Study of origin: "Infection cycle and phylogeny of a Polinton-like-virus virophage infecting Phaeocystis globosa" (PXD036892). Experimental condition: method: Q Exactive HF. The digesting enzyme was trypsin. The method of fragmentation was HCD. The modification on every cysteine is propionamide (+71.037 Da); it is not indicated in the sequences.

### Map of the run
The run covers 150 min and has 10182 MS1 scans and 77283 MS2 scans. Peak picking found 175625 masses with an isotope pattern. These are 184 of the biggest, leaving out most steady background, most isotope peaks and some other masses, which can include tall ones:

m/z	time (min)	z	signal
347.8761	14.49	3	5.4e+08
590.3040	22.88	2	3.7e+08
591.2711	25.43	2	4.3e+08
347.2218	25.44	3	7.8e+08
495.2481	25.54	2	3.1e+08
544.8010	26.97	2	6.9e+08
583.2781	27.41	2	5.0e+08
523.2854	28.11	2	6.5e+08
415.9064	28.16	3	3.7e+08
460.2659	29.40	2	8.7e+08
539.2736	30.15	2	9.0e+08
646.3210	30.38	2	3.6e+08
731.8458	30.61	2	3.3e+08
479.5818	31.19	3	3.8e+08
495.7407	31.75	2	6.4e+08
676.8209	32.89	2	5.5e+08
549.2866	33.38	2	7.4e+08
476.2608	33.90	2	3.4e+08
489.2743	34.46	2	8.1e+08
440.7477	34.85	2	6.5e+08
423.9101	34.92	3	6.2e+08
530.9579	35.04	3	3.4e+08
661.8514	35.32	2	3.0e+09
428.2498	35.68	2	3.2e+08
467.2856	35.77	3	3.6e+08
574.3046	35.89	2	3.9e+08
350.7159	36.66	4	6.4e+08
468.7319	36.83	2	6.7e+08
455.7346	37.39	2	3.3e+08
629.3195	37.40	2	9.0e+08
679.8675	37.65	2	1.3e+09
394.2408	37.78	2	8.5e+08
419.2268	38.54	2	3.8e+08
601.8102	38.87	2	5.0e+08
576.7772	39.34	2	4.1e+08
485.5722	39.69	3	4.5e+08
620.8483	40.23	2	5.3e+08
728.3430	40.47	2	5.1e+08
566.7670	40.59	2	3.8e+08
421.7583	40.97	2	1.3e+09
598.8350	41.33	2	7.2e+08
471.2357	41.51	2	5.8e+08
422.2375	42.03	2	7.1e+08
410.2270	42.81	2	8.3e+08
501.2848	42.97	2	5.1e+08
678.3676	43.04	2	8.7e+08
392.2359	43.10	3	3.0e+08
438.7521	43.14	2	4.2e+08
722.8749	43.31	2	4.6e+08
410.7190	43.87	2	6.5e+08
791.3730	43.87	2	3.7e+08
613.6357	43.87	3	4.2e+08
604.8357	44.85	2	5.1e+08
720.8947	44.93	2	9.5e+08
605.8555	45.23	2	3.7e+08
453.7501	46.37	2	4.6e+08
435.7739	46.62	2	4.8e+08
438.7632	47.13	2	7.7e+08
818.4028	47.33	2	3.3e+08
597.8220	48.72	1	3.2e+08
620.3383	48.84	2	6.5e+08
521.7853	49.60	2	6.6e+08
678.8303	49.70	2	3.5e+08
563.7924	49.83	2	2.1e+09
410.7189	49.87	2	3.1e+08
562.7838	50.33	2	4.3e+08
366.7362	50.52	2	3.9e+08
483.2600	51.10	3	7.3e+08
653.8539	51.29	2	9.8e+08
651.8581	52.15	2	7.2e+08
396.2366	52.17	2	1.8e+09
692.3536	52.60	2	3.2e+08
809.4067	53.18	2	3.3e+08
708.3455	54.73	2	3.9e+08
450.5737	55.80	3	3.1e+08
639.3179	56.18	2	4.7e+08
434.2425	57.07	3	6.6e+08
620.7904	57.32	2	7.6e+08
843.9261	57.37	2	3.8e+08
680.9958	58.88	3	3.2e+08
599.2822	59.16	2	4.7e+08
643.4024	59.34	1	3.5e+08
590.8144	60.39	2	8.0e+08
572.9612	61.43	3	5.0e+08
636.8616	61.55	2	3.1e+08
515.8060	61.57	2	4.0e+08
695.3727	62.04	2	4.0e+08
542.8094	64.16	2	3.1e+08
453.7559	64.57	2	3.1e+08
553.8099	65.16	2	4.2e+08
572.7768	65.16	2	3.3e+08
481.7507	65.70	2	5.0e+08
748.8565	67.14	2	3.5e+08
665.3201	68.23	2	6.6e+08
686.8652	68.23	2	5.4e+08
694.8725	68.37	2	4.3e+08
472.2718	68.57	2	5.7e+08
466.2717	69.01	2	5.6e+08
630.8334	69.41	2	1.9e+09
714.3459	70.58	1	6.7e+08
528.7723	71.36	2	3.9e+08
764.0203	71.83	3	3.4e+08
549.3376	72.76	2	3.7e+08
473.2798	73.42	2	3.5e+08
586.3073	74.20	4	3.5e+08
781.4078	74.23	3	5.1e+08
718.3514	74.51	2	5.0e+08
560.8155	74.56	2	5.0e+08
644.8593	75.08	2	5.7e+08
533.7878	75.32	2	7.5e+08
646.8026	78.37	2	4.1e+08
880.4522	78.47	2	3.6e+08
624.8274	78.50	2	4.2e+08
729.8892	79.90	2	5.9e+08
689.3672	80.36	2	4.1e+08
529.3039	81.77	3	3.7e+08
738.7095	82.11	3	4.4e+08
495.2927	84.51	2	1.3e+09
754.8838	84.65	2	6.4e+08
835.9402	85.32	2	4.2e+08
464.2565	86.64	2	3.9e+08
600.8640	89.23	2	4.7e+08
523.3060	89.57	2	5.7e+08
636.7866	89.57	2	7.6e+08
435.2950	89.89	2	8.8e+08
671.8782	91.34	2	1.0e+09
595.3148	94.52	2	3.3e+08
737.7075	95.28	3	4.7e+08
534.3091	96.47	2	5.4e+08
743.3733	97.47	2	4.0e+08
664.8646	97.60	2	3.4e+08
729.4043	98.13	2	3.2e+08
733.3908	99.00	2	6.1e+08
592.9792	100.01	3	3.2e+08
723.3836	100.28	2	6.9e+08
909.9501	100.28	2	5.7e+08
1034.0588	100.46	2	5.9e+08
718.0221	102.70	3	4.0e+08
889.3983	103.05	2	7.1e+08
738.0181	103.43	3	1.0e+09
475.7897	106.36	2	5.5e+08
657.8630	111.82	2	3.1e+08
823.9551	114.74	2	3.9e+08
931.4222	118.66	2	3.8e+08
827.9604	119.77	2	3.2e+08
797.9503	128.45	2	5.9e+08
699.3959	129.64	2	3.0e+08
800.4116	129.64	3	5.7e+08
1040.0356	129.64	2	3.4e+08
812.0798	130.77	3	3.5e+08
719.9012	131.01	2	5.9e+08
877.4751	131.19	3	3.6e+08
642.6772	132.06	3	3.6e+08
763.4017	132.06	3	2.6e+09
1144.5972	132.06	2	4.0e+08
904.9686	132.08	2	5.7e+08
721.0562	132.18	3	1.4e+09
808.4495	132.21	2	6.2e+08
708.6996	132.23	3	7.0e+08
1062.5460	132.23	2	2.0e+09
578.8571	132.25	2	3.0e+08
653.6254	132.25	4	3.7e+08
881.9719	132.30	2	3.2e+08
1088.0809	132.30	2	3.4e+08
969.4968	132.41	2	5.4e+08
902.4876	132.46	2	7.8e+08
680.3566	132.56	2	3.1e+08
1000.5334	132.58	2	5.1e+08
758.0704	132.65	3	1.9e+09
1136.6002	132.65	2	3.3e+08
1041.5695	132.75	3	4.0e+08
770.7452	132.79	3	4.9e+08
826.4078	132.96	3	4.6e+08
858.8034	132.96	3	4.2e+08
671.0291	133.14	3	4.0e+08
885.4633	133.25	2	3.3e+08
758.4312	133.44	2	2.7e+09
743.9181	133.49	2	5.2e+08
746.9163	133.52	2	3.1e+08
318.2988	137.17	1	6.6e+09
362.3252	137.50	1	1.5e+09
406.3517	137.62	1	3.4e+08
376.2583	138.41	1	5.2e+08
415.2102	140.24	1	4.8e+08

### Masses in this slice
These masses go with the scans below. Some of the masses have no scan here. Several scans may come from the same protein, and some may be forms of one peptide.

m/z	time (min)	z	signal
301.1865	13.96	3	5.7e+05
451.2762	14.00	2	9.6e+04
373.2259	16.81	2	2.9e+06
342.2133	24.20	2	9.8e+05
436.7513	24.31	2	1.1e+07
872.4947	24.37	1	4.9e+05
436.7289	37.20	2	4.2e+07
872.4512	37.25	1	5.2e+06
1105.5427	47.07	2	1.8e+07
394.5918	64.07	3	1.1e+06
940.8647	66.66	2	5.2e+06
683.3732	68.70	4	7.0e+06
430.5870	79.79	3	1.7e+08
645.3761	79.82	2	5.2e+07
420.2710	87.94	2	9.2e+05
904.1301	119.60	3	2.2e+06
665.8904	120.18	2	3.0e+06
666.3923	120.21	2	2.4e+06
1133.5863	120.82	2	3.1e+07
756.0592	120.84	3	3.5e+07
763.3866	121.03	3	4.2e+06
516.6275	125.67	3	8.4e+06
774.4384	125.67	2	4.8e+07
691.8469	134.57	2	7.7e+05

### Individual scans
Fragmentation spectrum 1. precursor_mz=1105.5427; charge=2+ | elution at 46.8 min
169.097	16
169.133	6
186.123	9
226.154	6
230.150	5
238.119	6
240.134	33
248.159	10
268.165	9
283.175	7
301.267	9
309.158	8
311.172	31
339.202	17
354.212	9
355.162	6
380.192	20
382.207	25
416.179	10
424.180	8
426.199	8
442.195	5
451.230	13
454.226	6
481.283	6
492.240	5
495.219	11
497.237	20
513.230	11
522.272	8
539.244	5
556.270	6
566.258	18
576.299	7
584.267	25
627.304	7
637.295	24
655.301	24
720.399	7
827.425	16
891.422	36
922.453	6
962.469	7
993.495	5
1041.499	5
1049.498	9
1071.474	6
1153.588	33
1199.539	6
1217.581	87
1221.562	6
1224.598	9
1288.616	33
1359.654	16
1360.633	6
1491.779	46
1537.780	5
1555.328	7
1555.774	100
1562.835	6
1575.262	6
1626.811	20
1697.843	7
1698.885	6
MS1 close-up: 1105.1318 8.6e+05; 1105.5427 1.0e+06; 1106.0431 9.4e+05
Candidate sequences: no peptide assigned

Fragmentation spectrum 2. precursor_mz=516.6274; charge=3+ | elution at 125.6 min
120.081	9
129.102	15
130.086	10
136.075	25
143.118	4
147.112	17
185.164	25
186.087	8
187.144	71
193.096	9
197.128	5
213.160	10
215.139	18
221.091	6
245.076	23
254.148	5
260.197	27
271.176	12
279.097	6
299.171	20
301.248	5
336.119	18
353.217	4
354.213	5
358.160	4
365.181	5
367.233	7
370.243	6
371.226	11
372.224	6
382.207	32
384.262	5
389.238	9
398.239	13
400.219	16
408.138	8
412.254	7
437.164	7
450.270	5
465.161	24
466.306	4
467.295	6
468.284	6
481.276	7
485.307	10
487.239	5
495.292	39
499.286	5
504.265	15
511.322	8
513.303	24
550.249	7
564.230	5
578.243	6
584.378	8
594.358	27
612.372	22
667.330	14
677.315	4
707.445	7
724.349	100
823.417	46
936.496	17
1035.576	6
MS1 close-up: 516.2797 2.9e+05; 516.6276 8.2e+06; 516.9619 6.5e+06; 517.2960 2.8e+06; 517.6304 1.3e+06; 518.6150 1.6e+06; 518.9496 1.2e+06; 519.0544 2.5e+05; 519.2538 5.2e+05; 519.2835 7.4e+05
Candidate sequences:
1) TLGGALVLVGYDEIK [confident, 99%]
From: ADP/ATP translocase (PANT1444_LOCUS9932, A0A7S0HHP4, Phaeocystis antarctica)
Assignments:
724.349 → y6
187.144 → a2
823.417 → y7
495.292 → b6-H2O
382.207 → b5-H2O
594.358 → b7-H2O
260.197 → y2
185.164 → internal LV-CO
136.075 → immonium Y
513.303 → b6
465.161 → internal GYDE
245.076 → internal DE
612.372 → b7
299.171 → internal LGGA
336.119 → internal GYD
215.139 → b2
147.112 → y1
936.496 → y8
400.219 → b5
129.102 → y1-H2O
504.265 → y4
667.330 → y5
371.226 → y3-H2O
213.160 → internal LV
130.086 → y1-NH3
485.307 → a6
193.096 → internal GY-CO
389.238 → y3
584.378 → a7
408.138 → internal YDE
186.087 → internal GGA
707.445 → b8-H2O
1035.576 → y9
372.224 → a5
279.097 → internal YD
221.091 → internal GY
254.148 → b3-H2O
487.239 → y4-NH3
197.128 → b2-H2O
358.160 → internal DEI

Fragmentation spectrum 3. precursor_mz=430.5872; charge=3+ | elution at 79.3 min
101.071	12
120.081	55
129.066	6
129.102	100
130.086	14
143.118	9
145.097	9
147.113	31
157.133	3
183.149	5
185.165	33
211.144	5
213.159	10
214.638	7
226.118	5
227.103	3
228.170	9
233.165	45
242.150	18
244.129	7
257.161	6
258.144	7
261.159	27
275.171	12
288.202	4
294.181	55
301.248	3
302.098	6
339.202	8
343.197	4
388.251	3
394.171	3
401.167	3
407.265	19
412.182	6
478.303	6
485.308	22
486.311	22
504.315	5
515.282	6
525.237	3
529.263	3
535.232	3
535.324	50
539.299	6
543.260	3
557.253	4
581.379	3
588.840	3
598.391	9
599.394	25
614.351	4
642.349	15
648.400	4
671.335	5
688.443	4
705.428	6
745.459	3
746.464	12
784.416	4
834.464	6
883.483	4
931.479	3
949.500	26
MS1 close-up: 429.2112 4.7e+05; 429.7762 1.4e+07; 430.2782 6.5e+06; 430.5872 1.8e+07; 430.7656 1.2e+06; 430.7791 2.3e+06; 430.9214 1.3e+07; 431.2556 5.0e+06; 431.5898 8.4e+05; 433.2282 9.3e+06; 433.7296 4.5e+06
Candidate sequences: unknown

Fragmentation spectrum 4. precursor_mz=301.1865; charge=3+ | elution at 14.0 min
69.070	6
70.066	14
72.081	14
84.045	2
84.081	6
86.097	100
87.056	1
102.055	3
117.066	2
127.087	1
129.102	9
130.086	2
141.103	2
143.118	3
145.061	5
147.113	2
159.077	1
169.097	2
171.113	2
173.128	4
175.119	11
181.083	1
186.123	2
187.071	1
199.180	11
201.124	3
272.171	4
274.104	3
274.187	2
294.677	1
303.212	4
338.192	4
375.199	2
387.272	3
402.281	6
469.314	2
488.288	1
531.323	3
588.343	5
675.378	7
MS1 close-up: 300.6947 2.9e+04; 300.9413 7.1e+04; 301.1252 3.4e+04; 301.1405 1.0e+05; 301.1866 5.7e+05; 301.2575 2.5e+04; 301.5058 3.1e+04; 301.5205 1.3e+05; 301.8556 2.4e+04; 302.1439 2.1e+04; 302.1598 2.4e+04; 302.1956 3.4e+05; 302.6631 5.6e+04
Candidate sequences:
1) IISGEVKR [confident, 99%]
From: ADP/ATP translocase (PANT1444_LOCUS9932, A0A7S0HHP4, Phaeocystis antarctica)
Assignments:
86.097 → immonium L/I
72.081 → immonium V
175.119 → y1
199.180 → a2
675.378 → y6
402.281 → y3
84.081 → immonium K-NH3
588.343 → y5
145.061 → internal SG
338.192 → y6^2+
173.128 → internal IS-CO
303.212 → y2
102.055 → immonium E
531.323 → y4
201.124 → internal IS
274.104 → internal SGE
117.066 → internal SG-CO
84.045 → immonium E-H2O
159.077 → internal GE-CO
187.071 → internal GE
294.677 → y5^2+

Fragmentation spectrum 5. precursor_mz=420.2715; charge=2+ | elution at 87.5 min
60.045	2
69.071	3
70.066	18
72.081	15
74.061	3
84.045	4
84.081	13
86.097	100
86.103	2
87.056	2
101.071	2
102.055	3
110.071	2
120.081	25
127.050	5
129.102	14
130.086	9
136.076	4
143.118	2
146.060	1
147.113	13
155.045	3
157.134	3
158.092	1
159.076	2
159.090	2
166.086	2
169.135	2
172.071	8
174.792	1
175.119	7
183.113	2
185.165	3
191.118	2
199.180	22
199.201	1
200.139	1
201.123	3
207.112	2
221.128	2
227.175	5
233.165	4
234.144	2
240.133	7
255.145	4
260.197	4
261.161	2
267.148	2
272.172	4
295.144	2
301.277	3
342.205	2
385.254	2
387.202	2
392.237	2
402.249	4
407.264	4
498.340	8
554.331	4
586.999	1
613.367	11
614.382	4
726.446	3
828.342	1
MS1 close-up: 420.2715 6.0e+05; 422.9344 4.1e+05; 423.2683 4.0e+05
Candidate sequences:
1) ILDLLPR [confident, 99%]
From: Ycf45 (ycf45, G9FI57, Phaeocystis antarctica)
Assignments:
86.097 → immonium L/I
199.180 → a2
70.066 → immonium P
613.367 → y5
498.340 → y4
175.119 → y1
227.175 → b2
255.145 → y2-NH3
272.172 → y2
726.446 → y6
342.205 → b3
385.254 → y3
158.092 → y1-NH3

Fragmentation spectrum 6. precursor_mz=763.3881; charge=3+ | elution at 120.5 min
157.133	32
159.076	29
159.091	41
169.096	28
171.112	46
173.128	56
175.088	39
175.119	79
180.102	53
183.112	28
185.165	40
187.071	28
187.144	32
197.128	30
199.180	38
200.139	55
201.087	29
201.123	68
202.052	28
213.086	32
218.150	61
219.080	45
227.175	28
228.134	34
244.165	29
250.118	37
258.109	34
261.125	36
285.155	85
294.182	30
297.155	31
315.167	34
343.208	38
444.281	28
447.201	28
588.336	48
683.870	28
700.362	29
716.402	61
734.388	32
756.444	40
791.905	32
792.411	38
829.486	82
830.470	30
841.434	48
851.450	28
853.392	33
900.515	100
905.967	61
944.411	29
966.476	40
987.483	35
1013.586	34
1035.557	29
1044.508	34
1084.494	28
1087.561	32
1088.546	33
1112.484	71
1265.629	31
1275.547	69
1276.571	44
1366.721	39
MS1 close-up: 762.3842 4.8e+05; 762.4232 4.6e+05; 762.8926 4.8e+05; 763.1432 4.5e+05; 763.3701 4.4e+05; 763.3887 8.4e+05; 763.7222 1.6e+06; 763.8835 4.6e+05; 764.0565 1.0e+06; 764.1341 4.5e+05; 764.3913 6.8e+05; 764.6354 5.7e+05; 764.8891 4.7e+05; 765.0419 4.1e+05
Candidate sequences: unassigned

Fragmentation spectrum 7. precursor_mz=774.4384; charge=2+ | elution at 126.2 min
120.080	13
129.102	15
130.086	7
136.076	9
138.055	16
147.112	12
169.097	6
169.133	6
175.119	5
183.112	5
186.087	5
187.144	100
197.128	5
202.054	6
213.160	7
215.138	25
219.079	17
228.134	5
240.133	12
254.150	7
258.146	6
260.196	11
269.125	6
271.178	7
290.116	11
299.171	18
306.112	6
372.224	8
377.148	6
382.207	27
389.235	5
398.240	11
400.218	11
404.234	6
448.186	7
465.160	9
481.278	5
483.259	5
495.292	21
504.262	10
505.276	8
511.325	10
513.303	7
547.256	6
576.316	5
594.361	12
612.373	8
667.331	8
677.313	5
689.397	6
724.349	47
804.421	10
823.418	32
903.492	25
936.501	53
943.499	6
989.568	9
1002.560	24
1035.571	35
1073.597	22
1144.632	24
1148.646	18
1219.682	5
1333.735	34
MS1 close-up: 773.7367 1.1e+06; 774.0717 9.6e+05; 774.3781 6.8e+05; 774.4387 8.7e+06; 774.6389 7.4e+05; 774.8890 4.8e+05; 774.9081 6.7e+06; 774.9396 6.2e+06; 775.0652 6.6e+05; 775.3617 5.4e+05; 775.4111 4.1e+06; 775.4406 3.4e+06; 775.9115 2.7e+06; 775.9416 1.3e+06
The same neutral mass as scan 2, at another charge. The peaks in common include that scan's y2, y3, y4, y5, y6, y7, y8 and y9.
Candidate sequences:
1) TLGGALVLVGYDEIK [confident, 99%]
From: ADP/ATP translocase (PANT1444_LOCUS9932, A0A7S0HHP4, Phaeocystis antarctica)
Assignments:
187.144 → a2
936.501 → y8
724.349 → y6
1035.571 → y9
1333.735 → y13
823.418 → y7
382.207 → b5-H2O
215.138 → b2
495.292 → b6-H2O
299.171 → internal LGGA
1148.646 → y10
129.102 → y1-H2O
147.112 → y1
594.361 → b7-H2O
400.218 → b5
260.196 → y2
504.262 → y4
136.076 → immonium Y
465.160 → internal GYDE
372.224 → a5
667.331 → y5
612.373 → b7
130.086 → y1-NH3
513.303 → b6
213.160 → internal LV
254.150 → b3-H2O
197.128 → b2-H2O
1219.682 → y11
186.087 → internal GGA
389.235 → y3
228.134 → internal LGG

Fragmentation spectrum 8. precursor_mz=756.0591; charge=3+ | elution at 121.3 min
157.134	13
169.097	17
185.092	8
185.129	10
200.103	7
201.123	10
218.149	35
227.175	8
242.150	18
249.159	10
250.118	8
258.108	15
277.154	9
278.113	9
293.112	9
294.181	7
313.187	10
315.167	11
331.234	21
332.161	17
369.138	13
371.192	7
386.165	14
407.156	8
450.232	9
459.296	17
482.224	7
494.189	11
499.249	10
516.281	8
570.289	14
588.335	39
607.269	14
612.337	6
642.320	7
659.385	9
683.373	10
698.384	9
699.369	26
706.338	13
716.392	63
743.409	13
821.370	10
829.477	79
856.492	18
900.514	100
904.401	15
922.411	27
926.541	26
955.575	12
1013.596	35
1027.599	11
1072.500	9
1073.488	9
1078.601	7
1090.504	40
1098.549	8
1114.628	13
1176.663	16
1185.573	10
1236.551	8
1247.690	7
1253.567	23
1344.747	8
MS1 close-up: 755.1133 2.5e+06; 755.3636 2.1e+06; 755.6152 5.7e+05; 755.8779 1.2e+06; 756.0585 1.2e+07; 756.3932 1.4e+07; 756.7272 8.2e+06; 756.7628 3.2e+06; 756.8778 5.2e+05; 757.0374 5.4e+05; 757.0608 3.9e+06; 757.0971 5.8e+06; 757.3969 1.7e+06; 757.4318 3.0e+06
Candidate sequences:
1) LSNYEVDTPAYLALQEQIAK [confident, 99%]
From: Photosystem I reaction center subunit III (psaF, G9FID6, Phaeocystis antarctica)
Assignments:
900.514 → y8
829.477 → y7
716.392 → y6
1090.504 → b10
588.335 → y5
1013.596 → y9
218.149 → y2
922.411 → b8
699.369 → y6-NH3
1253.567 → b11
331.234 → y3
242.150 → internal LQ
332.161 → internal PAY
169.097 → internal PA
459.296 → y4
1176.663 → y10
258.108 → internal QE
904.401 → b8-H2O
607.269 → b5
386.165 → internal QEQ
157.134 → internal LA-CO
706.338 → b6
494.189 → internal SNYE
315.167 → b3
499.249 → internal LQEQ
313.187 → internal ALQ
249.159 → internal YL-CO
185.129 → internal LA
201.123 → b2
821.370 → b7
1073.488 → b10-NH3
277.154 → internal YL
698.384 → y6-H2O
278.113 → internal NY
1072.500 → b10-H2O
293.112 → internal YE
250.118 → internal NY-CO
516.281 → internal PAYLA
1236.551 → b11-NH3
407.156 → internal NYE
1344.747 → y12
1247.690 → y11
371.192 → internal LQE

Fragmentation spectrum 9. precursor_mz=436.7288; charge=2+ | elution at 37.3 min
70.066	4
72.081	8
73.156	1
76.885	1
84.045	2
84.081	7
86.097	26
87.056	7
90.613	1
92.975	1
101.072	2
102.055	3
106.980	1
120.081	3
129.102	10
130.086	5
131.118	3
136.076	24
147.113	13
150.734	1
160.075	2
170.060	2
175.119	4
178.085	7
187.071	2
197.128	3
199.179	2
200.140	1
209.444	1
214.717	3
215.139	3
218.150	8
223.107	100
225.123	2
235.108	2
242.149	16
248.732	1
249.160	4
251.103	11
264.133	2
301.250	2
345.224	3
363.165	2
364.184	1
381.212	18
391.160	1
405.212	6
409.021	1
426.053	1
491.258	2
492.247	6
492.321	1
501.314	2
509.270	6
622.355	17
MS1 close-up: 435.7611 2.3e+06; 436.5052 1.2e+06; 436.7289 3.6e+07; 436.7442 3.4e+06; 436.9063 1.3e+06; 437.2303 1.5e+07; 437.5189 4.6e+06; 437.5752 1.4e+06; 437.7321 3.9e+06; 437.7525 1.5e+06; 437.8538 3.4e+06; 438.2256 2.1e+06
Candidate sequences:
1) SYLQYAK [confident, 99%]
From: Photosystem I reaction center subunit III (psaF, G9FID6, Phaeocystis antarctica)
Assignments:
223.107 → a2
86.097 → immonium L/I
136.076 → immonium Y
381.212 → y3
622.355 → y5
242.149 → internal LQ
147.113 → y1
251.103 → b2
129.102 → y1-H2O
218.150 → y2
84.081 → immonium K-NH3
492.247 → b4
509.270 → y4
405.212 → internal YLQ
130.086 → y1-NH3
491.258 → y4-H2O
363.165 → internal QYA
84.045 → immonium Q-NH3
101.072 → immonium Q
235.108 → internal YA
200.140 → y2-H2O
364.184 → b3

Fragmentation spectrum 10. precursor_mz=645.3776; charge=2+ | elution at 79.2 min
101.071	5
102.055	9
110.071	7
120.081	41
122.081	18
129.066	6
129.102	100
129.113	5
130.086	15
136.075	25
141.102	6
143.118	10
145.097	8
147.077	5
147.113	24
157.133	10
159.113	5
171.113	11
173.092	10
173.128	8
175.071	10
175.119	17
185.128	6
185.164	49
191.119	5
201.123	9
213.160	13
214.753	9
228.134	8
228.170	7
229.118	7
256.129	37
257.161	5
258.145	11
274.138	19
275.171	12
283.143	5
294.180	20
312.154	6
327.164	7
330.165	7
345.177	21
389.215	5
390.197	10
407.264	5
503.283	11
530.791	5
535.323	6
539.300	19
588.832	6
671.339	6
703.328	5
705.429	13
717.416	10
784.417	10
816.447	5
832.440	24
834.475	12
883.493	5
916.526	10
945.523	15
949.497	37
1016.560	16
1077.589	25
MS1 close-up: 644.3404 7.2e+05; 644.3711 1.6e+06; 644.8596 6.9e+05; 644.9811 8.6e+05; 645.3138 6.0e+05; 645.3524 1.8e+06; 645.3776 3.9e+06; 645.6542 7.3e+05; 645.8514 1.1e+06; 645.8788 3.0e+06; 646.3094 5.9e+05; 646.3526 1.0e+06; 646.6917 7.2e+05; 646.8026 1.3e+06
Candidate sequences:
1) IVKDE[Methyl]GVGAIFK [tentative, 40%]
2) none of these [tentative, 60%]
From: ADP/ATP translocase (PANT1444_LOCUS9932, A0A7S0HHP4, Phaeocystis antarctica), if the peptide is right
Assignments:
129.102 → y1-H2O
185.164 → a2
120.081 → immonium F
949.497 → y9
1077.589 → y10
147.113 → y1
294.180 → y2
539.300 → y10^2+
130.086 → y1-NH3
213.160 → b2
834.475 → y8
228.134 → internal VGA
535.323 → y5
588.832 → y11^2+
883.493 → b9
407.264 → y3
530.791 → y10-NH3^2+
389.215 → internal GAIF

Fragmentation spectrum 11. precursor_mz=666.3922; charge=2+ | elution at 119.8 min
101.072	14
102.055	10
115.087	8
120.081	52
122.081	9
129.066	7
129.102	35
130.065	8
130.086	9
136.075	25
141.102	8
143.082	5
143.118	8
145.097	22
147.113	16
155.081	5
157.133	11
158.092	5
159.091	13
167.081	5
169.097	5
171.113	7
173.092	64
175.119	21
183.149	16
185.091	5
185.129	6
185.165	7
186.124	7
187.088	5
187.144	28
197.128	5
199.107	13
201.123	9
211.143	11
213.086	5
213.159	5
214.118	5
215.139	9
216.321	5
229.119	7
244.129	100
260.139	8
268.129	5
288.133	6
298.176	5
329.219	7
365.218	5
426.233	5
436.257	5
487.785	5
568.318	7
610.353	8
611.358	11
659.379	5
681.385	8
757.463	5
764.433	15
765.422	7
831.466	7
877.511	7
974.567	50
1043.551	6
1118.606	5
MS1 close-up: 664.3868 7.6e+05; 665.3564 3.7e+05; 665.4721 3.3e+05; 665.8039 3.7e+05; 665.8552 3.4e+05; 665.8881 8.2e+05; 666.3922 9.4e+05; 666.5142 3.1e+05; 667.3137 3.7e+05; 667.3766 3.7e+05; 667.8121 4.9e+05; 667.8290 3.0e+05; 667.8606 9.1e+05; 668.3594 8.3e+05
Candidate sequences:
1) TAALPLSQLAAFK isolated at M+1 [confident, 99%]
From: AMP-dependent synthetase/ligase domain-containing protein (PANT1444_LOCUS17848, A0A7S0NBT8, Phaeocystis antarctica)
Assignments:
244.129 → b3
173.092 → b2
120.081 → immonium F
974.567 → y9
129.102 → y1-H2O
145.097 → a2
183.149 → internal LP-CO
147.113 → y1
764.433 → y7
101.072 → immonium Q
157.133 → internal AL-CO
611.358 → internal PLSQLA isotope
211.143 → internal LP
201.123 → internal LS
130.086 → y1-NH3
610.353 → internal PLSQLA
115.087 → internal AA-CO
877.511 → y8
185.129 → internal AL
365.218 → y3
436.257 → y4
155.081 → b2-H2O
143.082 → internal AA
487.785 → y9^2+
298.176 → internal PLS
426.233 → internal PLSQ

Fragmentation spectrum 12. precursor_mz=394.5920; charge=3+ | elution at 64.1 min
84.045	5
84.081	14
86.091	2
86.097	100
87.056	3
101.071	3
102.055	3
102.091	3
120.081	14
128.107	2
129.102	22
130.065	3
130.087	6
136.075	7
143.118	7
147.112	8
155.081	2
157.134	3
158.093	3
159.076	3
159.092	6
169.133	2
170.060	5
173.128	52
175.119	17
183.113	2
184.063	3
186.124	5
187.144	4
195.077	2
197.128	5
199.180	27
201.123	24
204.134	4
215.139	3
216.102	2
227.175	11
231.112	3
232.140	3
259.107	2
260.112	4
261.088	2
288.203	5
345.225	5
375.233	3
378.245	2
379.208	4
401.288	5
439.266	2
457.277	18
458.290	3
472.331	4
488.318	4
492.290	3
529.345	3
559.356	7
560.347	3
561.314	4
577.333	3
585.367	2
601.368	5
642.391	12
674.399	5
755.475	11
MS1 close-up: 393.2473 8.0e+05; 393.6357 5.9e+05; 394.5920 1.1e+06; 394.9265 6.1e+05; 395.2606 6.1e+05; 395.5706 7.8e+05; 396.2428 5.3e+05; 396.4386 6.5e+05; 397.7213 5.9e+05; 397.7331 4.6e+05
Candidate sequences:
1) SILLLGKPGVGK [confident, 99%]
From: Ycf45 (ycf45, G9FI57, Phaeocystis antarctica)
Assignments:
86.097 → immonium L/I
173.128 → a2
199.180 → internal IL-CO
201.123 → b2
129.102 → y1-H2O
457.277 → y5
84.081 → immonium K-NH3
642.391 → y7
227.175 → internal IL
755.475 → y8
147.112 → y1
130.087 → y1-NH3
186.124 → y2-H2O
204.134 → y2
183.113 → b2-H2O
585.367 → y6
155.081 → internal PG
378.245 → y8^2+

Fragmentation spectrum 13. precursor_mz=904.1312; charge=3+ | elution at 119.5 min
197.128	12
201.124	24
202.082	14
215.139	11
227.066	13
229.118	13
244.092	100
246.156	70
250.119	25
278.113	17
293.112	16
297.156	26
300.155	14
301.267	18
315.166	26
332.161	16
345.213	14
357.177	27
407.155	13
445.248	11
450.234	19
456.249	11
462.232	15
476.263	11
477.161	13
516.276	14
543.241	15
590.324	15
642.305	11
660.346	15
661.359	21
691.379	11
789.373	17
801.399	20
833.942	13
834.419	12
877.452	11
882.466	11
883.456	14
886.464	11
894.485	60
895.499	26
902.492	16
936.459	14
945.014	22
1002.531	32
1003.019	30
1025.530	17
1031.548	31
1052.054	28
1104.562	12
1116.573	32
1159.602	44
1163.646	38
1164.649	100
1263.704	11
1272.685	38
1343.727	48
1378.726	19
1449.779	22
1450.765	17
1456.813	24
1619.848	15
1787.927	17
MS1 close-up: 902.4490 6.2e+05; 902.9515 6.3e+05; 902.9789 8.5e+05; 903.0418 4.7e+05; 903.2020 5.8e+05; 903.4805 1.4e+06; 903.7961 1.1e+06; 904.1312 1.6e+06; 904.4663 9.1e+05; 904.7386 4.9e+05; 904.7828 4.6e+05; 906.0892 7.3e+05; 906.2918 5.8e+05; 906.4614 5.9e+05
Candidate sequences:
1) LSNYEVDTPAYLALQEQIAKTDAR isolated at M+1 [confident, 99%]
From: Photosystem I reaction center subunit III (psaF, G9FID6, Phaeocystis antarctica)
Assignments:
246.156 → y2
894.485 → y16^2+
1343.727 → y12
1159.602 → y10
1272.685 → y11
1116.573 → y20^2+
1002.531 → y18^2+
1031.548 → y9
1052.054 → y19^2+
315.166 → b3
297.156 → b3-H2O
250.119 → internal NY-CO
201.124 → b2
1456.813 → y13
945.014 → y17^2+
661.359 → y6
278.113 → internal NY
293.112 → internal YE
332.161 → internal PAY
902.492 → y8
1619.848 → y14
462.232 → y4
590.324 → y5
516.276 → y9^2+
202.082 → internal SN
229.118 → internal EV
407.155 → internal NYE

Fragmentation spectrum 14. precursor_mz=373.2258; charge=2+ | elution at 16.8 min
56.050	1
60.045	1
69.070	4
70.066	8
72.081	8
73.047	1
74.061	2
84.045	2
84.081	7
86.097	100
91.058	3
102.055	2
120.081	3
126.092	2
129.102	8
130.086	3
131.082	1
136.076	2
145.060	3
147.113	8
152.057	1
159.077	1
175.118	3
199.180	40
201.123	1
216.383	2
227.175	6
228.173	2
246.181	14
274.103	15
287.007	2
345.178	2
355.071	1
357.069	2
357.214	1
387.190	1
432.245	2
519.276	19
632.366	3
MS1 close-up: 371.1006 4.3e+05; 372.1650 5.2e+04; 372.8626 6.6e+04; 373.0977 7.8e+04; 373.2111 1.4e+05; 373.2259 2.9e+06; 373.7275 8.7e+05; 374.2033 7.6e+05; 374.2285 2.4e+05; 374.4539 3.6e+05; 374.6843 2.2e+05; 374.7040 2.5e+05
Relative to scan 4, this peptide measures about 156.10 Da lighter. Shifted by that mass: scan 4's y2 to 147.113 (y1 here), y3 to 246.181 (y2 here), y5 to 432.245 (y4 here), y6 to 519.276 (y5 here).
Candidate sequences:
1) IISGEVK [fairly confident, 90%]
From: ADP/ATP translocase (PANT1444_LOCUS9932, A0A7S0HHP4, Phaeocystis antarctica)
Assignments:
86.097 → immonium L/I
199.180 → a2
519.276 → y5
274.103 → internal SGE
246.181 → y2
72.081 → immonium V
129.102 → y1-H2O
147.113 → y1
84.081 → immonium K-NH3
227.175 → b2
130.086 → y1-NH3
145.060 → internal SG
632.366 → y6
102.055 → immonium E
84.045 → immonium E-H2O
432.245 → y4
201.123 → internal IS
60.045 → immonium S
357.214 → y3-H2O
387.190 → internal ISGE

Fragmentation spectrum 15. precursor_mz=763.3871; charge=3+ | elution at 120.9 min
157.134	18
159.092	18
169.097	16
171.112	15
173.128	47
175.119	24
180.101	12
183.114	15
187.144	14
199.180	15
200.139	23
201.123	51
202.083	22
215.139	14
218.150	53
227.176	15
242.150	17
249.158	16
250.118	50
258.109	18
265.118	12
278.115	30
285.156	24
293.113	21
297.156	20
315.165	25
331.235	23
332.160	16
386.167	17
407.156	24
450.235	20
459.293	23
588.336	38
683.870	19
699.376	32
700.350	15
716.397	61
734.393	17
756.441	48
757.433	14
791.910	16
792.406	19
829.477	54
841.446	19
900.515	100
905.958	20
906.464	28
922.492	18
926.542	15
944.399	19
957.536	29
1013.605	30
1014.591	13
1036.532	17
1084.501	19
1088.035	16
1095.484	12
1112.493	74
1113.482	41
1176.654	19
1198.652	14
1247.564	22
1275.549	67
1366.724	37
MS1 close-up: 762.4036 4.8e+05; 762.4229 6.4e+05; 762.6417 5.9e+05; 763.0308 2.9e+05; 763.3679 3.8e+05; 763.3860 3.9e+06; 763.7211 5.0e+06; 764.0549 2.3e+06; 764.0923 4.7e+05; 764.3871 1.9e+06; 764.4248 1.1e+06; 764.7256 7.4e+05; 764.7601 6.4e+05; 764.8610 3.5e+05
Candidate sequences: not identified

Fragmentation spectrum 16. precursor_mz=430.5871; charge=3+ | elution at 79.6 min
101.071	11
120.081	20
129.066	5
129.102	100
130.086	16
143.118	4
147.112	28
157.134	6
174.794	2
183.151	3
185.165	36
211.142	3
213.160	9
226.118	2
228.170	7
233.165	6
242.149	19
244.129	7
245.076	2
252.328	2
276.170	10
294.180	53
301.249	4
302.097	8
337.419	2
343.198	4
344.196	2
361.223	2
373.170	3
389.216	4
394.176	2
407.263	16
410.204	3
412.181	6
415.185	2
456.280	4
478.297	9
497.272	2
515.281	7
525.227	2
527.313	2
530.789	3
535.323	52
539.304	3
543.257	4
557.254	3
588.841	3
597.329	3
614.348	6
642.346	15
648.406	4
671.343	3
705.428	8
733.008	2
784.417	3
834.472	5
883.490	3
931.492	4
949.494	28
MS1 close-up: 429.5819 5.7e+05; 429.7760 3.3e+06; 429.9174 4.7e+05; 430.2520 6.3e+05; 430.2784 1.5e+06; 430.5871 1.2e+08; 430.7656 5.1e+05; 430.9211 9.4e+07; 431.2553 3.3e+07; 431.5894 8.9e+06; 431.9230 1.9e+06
Candidate sequences: not identified

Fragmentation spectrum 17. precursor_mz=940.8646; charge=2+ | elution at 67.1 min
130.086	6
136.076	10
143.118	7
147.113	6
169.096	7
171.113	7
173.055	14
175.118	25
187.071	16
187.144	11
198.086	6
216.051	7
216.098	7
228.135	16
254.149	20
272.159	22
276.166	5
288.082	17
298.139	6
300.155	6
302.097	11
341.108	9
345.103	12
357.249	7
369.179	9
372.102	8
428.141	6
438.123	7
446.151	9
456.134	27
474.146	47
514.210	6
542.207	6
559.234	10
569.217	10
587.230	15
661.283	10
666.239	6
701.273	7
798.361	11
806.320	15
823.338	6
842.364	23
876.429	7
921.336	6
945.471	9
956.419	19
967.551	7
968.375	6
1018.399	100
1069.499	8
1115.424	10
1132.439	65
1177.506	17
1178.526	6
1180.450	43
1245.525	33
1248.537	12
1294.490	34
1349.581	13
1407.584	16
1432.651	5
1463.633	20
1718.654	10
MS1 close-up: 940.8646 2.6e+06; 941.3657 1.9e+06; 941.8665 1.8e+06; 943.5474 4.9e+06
Candidate sequences: not identified

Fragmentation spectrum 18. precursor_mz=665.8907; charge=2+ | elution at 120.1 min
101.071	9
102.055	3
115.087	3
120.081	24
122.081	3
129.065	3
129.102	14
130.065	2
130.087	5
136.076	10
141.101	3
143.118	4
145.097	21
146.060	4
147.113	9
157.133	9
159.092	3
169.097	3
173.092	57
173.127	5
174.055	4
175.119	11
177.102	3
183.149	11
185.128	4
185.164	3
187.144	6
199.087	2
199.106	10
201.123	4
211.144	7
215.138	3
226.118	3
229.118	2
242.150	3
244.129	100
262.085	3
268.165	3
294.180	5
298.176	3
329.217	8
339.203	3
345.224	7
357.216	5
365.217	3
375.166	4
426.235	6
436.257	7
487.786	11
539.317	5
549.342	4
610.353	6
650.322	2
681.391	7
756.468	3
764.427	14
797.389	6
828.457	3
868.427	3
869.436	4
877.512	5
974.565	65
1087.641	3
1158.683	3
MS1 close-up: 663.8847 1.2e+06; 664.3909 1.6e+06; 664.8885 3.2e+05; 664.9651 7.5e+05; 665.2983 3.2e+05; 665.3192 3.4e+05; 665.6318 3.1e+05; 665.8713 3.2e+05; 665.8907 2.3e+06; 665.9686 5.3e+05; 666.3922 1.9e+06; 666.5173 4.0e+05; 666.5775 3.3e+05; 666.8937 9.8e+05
Candidate sequences:
1) TAALPLSQLAAFK [confident, 99%]
From: AMP-dependent synthetase/ligase domain-containing protein (PANT1444_LOCUS17848, A0A7S0NBT8, Phaeocystis antarctica)
Assignments:
244.129 → b3
974.565 → y9
173.092 → b2
120.081 → immonium F
145.097 → a2
764.427 → y7
129.102 → y1-H2O
487.786 → y9^2+
183.149 → internal LP-CO
157.133 → internal AL-CO
101.071 → immonium Q
147.113 → y1
329.217 → a4
211.144 → internal LP
436.257 → y4
610.353 → internal PLSQLA
426.235 → internal PLSQ
877.512 → y8
357.216 → b4
130.087 → y1-NH3
539.317 → internal PLSQL
294.180 → y2
173.127 → internal LS-CO
185.128 → internal AL
549.342 → y5
201.123 → internal LS
1087.641 → y10
365.217 → y3
1158.683 → y11
298.176 → internal PLS
226.118 → b3-H2O
339.203 → y6^2+
242.150 → internal QL

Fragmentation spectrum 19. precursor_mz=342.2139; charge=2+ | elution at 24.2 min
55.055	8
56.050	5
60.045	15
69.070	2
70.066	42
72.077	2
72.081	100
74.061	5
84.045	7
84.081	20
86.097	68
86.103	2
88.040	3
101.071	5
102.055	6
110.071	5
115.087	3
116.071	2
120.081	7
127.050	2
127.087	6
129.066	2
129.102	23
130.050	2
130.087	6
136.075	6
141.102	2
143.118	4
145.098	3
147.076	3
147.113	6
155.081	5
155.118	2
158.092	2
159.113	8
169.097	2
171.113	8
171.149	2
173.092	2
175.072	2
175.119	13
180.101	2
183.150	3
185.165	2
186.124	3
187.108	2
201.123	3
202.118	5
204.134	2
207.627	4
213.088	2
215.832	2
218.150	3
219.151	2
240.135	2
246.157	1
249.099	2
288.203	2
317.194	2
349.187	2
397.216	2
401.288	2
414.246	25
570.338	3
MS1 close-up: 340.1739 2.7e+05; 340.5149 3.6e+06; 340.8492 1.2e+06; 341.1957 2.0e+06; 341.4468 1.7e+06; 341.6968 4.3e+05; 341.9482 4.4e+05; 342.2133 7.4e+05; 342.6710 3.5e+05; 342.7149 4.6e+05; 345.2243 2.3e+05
Candidate sequences:
1) LGVPAAR [confident, 99%]
From: CSN8/PSMD8/EIF3K domain-containing protein (PANT1444_LOCUS4784, A0A7S0EAS0, Phaeocystis antarctica)
Assignments:
72.081 → immonium V
86.097 → immonium L/I
70.066 → immonium P
414.246 → y4
175.119 → y1
171.113 → b2
143.118 → a2
207.627 → y4^2+
570.338 → y6
317.194 → y3
141.102 → internal PA-CO
158.092 → y1-NH3
169.097 → internal PA
240.135 → internal PAA
246.157 → y2

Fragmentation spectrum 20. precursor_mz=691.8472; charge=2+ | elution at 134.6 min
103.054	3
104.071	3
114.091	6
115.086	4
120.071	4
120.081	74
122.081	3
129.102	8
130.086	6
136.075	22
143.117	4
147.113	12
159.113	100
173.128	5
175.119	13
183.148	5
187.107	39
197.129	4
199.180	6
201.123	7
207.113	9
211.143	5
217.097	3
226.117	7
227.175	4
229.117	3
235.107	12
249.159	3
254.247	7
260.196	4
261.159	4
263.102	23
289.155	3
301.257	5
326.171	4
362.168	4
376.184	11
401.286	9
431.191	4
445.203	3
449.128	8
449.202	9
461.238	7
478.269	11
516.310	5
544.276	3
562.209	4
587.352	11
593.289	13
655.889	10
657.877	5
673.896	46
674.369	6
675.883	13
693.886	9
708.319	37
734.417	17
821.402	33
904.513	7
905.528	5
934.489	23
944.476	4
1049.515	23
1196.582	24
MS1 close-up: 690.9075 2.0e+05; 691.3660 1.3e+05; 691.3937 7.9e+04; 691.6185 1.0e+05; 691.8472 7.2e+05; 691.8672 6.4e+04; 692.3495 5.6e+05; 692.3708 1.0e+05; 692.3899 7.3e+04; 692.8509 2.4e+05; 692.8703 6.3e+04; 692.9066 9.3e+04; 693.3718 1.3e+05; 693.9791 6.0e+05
Candidate sequences: not identified

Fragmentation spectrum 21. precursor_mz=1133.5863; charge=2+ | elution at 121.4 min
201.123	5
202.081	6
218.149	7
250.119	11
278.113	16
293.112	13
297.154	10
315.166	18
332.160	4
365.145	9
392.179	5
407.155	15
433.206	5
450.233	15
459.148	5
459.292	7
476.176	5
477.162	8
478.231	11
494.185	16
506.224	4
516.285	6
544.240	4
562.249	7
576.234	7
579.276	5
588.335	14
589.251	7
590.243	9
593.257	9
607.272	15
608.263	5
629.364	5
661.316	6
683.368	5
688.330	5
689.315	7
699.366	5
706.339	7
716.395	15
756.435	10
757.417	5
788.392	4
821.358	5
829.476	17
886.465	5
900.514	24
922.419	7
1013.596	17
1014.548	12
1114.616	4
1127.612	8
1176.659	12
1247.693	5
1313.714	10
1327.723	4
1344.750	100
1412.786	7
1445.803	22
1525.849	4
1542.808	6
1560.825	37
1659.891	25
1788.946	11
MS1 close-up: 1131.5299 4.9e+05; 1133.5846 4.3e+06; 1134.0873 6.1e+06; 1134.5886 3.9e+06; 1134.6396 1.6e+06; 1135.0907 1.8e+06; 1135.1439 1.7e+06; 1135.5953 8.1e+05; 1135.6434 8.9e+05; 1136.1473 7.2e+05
Same neutral mass as scan 8, in a different charge state and at about the same time. Recurring here: that scan's y5, y6, y7, y8, y9, y10, y11 and y12.
Candidate sequences:
1) LSNYEVDTPAYLALQEQIAK [confident, 99%]
From: Photosystem I reaction center subunit III (psaF, G9FID6, Phaeocystis antarctica)
Assignments:
1344.750 → y12
1560.825 → y14
1659.891 → y15
900.514 → y8
1445.803 → y13
315.166 → b3
829.476 → y7
1013.596 → y9
278.113 → internal NY
494.185 → internal SNYE
607.272 → b5
450.233 → a4
716.395 → y6
407.155 → internal NYE
588.335 → y5
293.112 → internal YE
1176.659 → y10
478.231 → b4
1788.946 → y16
250.119 → internal NY-CO
297.154 → b3-H2O
365.145 → internal SNY
590.243 → b5-NH3
706.339 → b6
218.149 → y2
689.315 → b6-NH3
459.292 → y4
922.419 → b8
516.285 → internal PAYLA
1542.808 → y14-H2O
202.081 → internal SN
201.123 → b2
579.276 → a5
629.364 → internal PAYLAL
433.206 → internal TPAY
688.330 → b6-H2O
392.179 → internal YEV
1247.693 → y11
699.366 → y6-NH3
886.465 → y16-NH3^2+
506.224 → internal NYEV
332.160 → internal PAY
1327.723 → y12-NH3

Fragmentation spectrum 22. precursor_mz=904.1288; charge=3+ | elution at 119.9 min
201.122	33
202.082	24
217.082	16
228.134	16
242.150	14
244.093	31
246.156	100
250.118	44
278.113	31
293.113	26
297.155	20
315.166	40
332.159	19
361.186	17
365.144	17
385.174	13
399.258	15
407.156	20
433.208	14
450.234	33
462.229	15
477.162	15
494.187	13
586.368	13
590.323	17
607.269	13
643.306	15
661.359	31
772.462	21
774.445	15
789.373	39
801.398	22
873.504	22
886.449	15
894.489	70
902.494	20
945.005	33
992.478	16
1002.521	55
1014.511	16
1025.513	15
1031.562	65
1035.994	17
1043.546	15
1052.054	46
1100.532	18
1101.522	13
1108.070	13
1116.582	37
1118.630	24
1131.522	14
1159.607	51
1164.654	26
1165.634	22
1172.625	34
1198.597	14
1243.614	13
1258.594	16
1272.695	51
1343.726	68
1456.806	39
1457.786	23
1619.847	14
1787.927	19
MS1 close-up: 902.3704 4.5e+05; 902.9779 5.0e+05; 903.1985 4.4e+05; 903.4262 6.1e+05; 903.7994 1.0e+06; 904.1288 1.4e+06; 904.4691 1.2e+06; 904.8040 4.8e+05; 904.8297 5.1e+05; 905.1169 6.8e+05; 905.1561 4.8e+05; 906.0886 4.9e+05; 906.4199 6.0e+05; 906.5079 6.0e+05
Candidate sequences:
1) LSNYEVDTPAYLALQEQIAKTDAR isolated at M+1 [confident, 99%]
From: Photosystem I reaction center subunit III (psaF, G9FID6, Phaeocystis antarctica)
Assignments:
246.156 → y2
894.489 → y16^2+
1343.726 → y12
1031.562 → y9
1002.521 → y18^2+
1272.695 → y11
1159.607 → y10
1052.054 → y19^2+
250.118 → internal NY-CO
315.166 → b3
1456.806 → y13
1116.582 → y20^2+
945.005 → y17^2+
201.122 → b2
661.359 → y6
278.113 → internal NY
293.113 → internal YE
202.082 → internal SN
902.494 → y8
407.156 → internal NYE
297.155 → b3-H2O
332.159 → internal PAY
361.186 → y3
365.144 → internal SNY
590.323 → y5
217.082 → internal DT
1014.511 → y9-NH3
462.229 → y4
774.445 → y7
1043.546 → y19-NH3^2+
433.208 → internal TPAY
1619.847 → y14
242.150 → internal LQ
1108.070 → y20-NH3^2+
494.187 → internal SNYE
607.269 → b5

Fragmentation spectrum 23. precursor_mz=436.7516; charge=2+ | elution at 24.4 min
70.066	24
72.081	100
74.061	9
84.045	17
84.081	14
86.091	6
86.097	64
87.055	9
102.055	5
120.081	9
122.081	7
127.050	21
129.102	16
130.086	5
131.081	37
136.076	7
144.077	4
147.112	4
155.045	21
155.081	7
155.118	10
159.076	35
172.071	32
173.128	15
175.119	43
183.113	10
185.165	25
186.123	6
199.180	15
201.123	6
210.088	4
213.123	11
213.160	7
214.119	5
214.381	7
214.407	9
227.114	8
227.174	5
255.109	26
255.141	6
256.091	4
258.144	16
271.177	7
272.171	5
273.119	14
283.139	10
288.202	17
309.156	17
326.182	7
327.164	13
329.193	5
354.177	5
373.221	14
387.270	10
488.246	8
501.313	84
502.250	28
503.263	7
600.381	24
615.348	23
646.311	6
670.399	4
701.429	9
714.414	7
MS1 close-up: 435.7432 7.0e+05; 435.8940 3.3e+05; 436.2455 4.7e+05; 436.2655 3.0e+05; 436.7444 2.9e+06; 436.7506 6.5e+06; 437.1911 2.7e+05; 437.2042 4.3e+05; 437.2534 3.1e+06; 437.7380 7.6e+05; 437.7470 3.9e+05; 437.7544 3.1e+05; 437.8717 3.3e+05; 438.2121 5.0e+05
Candidate sequences:
1) GNTVNVIR [confident, 99%]
From: ADP/ATP translocase (PANT1444_LOCUS9932, A0A7S0HHP4, Phaeocystis antarctica)
Assignments:
72.081 → immonium V
501.313 → y4
86.097 → immonium L/I
175.119 → y1
172.071 → b2
255.109 → b3-H2O
185.165 → internal VI-CO
600.381 → y5
155.045 → b2-NH3
288.202 → y2
173.128 → internal TV-CO
273.119 → b3
183.113 → internal TV-H2O
387.270 → y3
701.429 → y6
87.055 → immonium N
74.061 → immonium T
271.177 → y2-NH3
213.160 → internal VI
186.123 → internal VN-CO
201.123 → internal TV
214.119 → internal VN
354.177 → b4-H2O
144.077 → a2
256.091 → b3-NH3

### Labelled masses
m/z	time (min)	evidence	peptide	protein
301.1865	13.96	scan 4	IISGEVKR	ADP/ATP translocase (A0A7S0HHP4)
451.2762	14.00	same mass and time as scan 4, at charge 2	IISGEVKR	ADP/ATP translocase (A0A7S0HHP4)
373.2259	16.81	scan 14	IISGEVK	ADP/ATP translocase (A0A7S0HHP4)
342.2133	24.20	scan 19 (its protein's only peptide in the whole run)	LGVPAAR	CSN8/PSMD8/EIF3K domain-containing protein (A0A7S0EAS0) (rests on one peptide)
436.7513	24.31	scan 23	GNTVNVIR	ADP/ATP translocase (A0A7S0HHP4)
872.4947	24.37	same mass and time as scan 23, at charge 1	GNTVNVIR	ADP/ATP translocase (A0A7S0HHP4)
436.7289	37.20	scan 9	SYLQYAK	psaF
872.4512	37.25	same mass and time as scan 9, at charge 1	SYLQYAK	psaF
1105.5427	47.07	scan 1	unknown	-
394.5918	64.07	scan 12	SILLLGKPGVGK	ycf45
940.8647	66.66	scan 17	unknown	-
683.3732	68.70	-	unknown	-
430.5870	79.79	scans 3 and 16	unknown	-
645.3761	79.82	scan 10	IVKDE[Methyl]GVGAIFK (only a guess)	ADP/ATP translocase (A0A7S0HHP4), if the peptide is right
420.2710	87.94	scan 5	ILDLLPR	ycf45
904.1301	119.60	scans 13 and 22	LSNYEVDTPAYLALQEQIAKTDAR isolated at M+1	psaF
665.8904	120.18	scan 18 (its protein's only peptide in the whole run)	TAALPLSQLAAFK	AMP-dependent synthetase/ligase domain-containing protein (A0A7S0NBT8) (rests on one peptide)
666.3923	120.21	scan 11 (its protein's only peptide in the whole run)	TAALPLSQLAAFK isolated at M+1	AMP-dependent synthetase/ligase domain-containing protein (A0A7S0NBT8) (rests on one peptide)
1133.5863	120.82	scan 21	LSNYEVDTPAYLALQEQIAK	psaF
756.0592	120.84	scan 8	LSNYEVDTPAYLALQEQIAK	psaF
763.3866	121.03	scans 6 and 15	unknown	-
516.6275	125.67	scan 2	TLGGALVLVGYDEIK	ADP/ATP translocase (A0A7S0HHP4)
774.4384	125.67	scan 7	TLGGALVLVGYDEIK	ADP/ATP translocase (A0A7S0HHP4)
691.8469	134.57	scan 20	unknown	-

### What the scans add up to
- Scans 2, 4, 7, 14 and 23: 4 peptides of ADP/ATP translocase (PANT1444_LOCUS9932, A0A7S0HHP4, Phaeocystis antarctica). These scans cover residues 93-100, 123-130 and 331-345 of its 349 residues. Scan 10 may belong here too.
- Scans 5 and 12: 2 peptides of Ycf45 (ycf45, G9FI57, Phaeocystis antarctica). These scans cover residues 125-136 and 510-516 of its 551 residues.
- Scans 8, 9, 13, 21 and 22: 3 peptides of Photosystem I reaction center subunit III (psaF, G9FID6, Phaeocystis antarctica). These scans cover residues 52-75 and 126-132 of its 184 residues.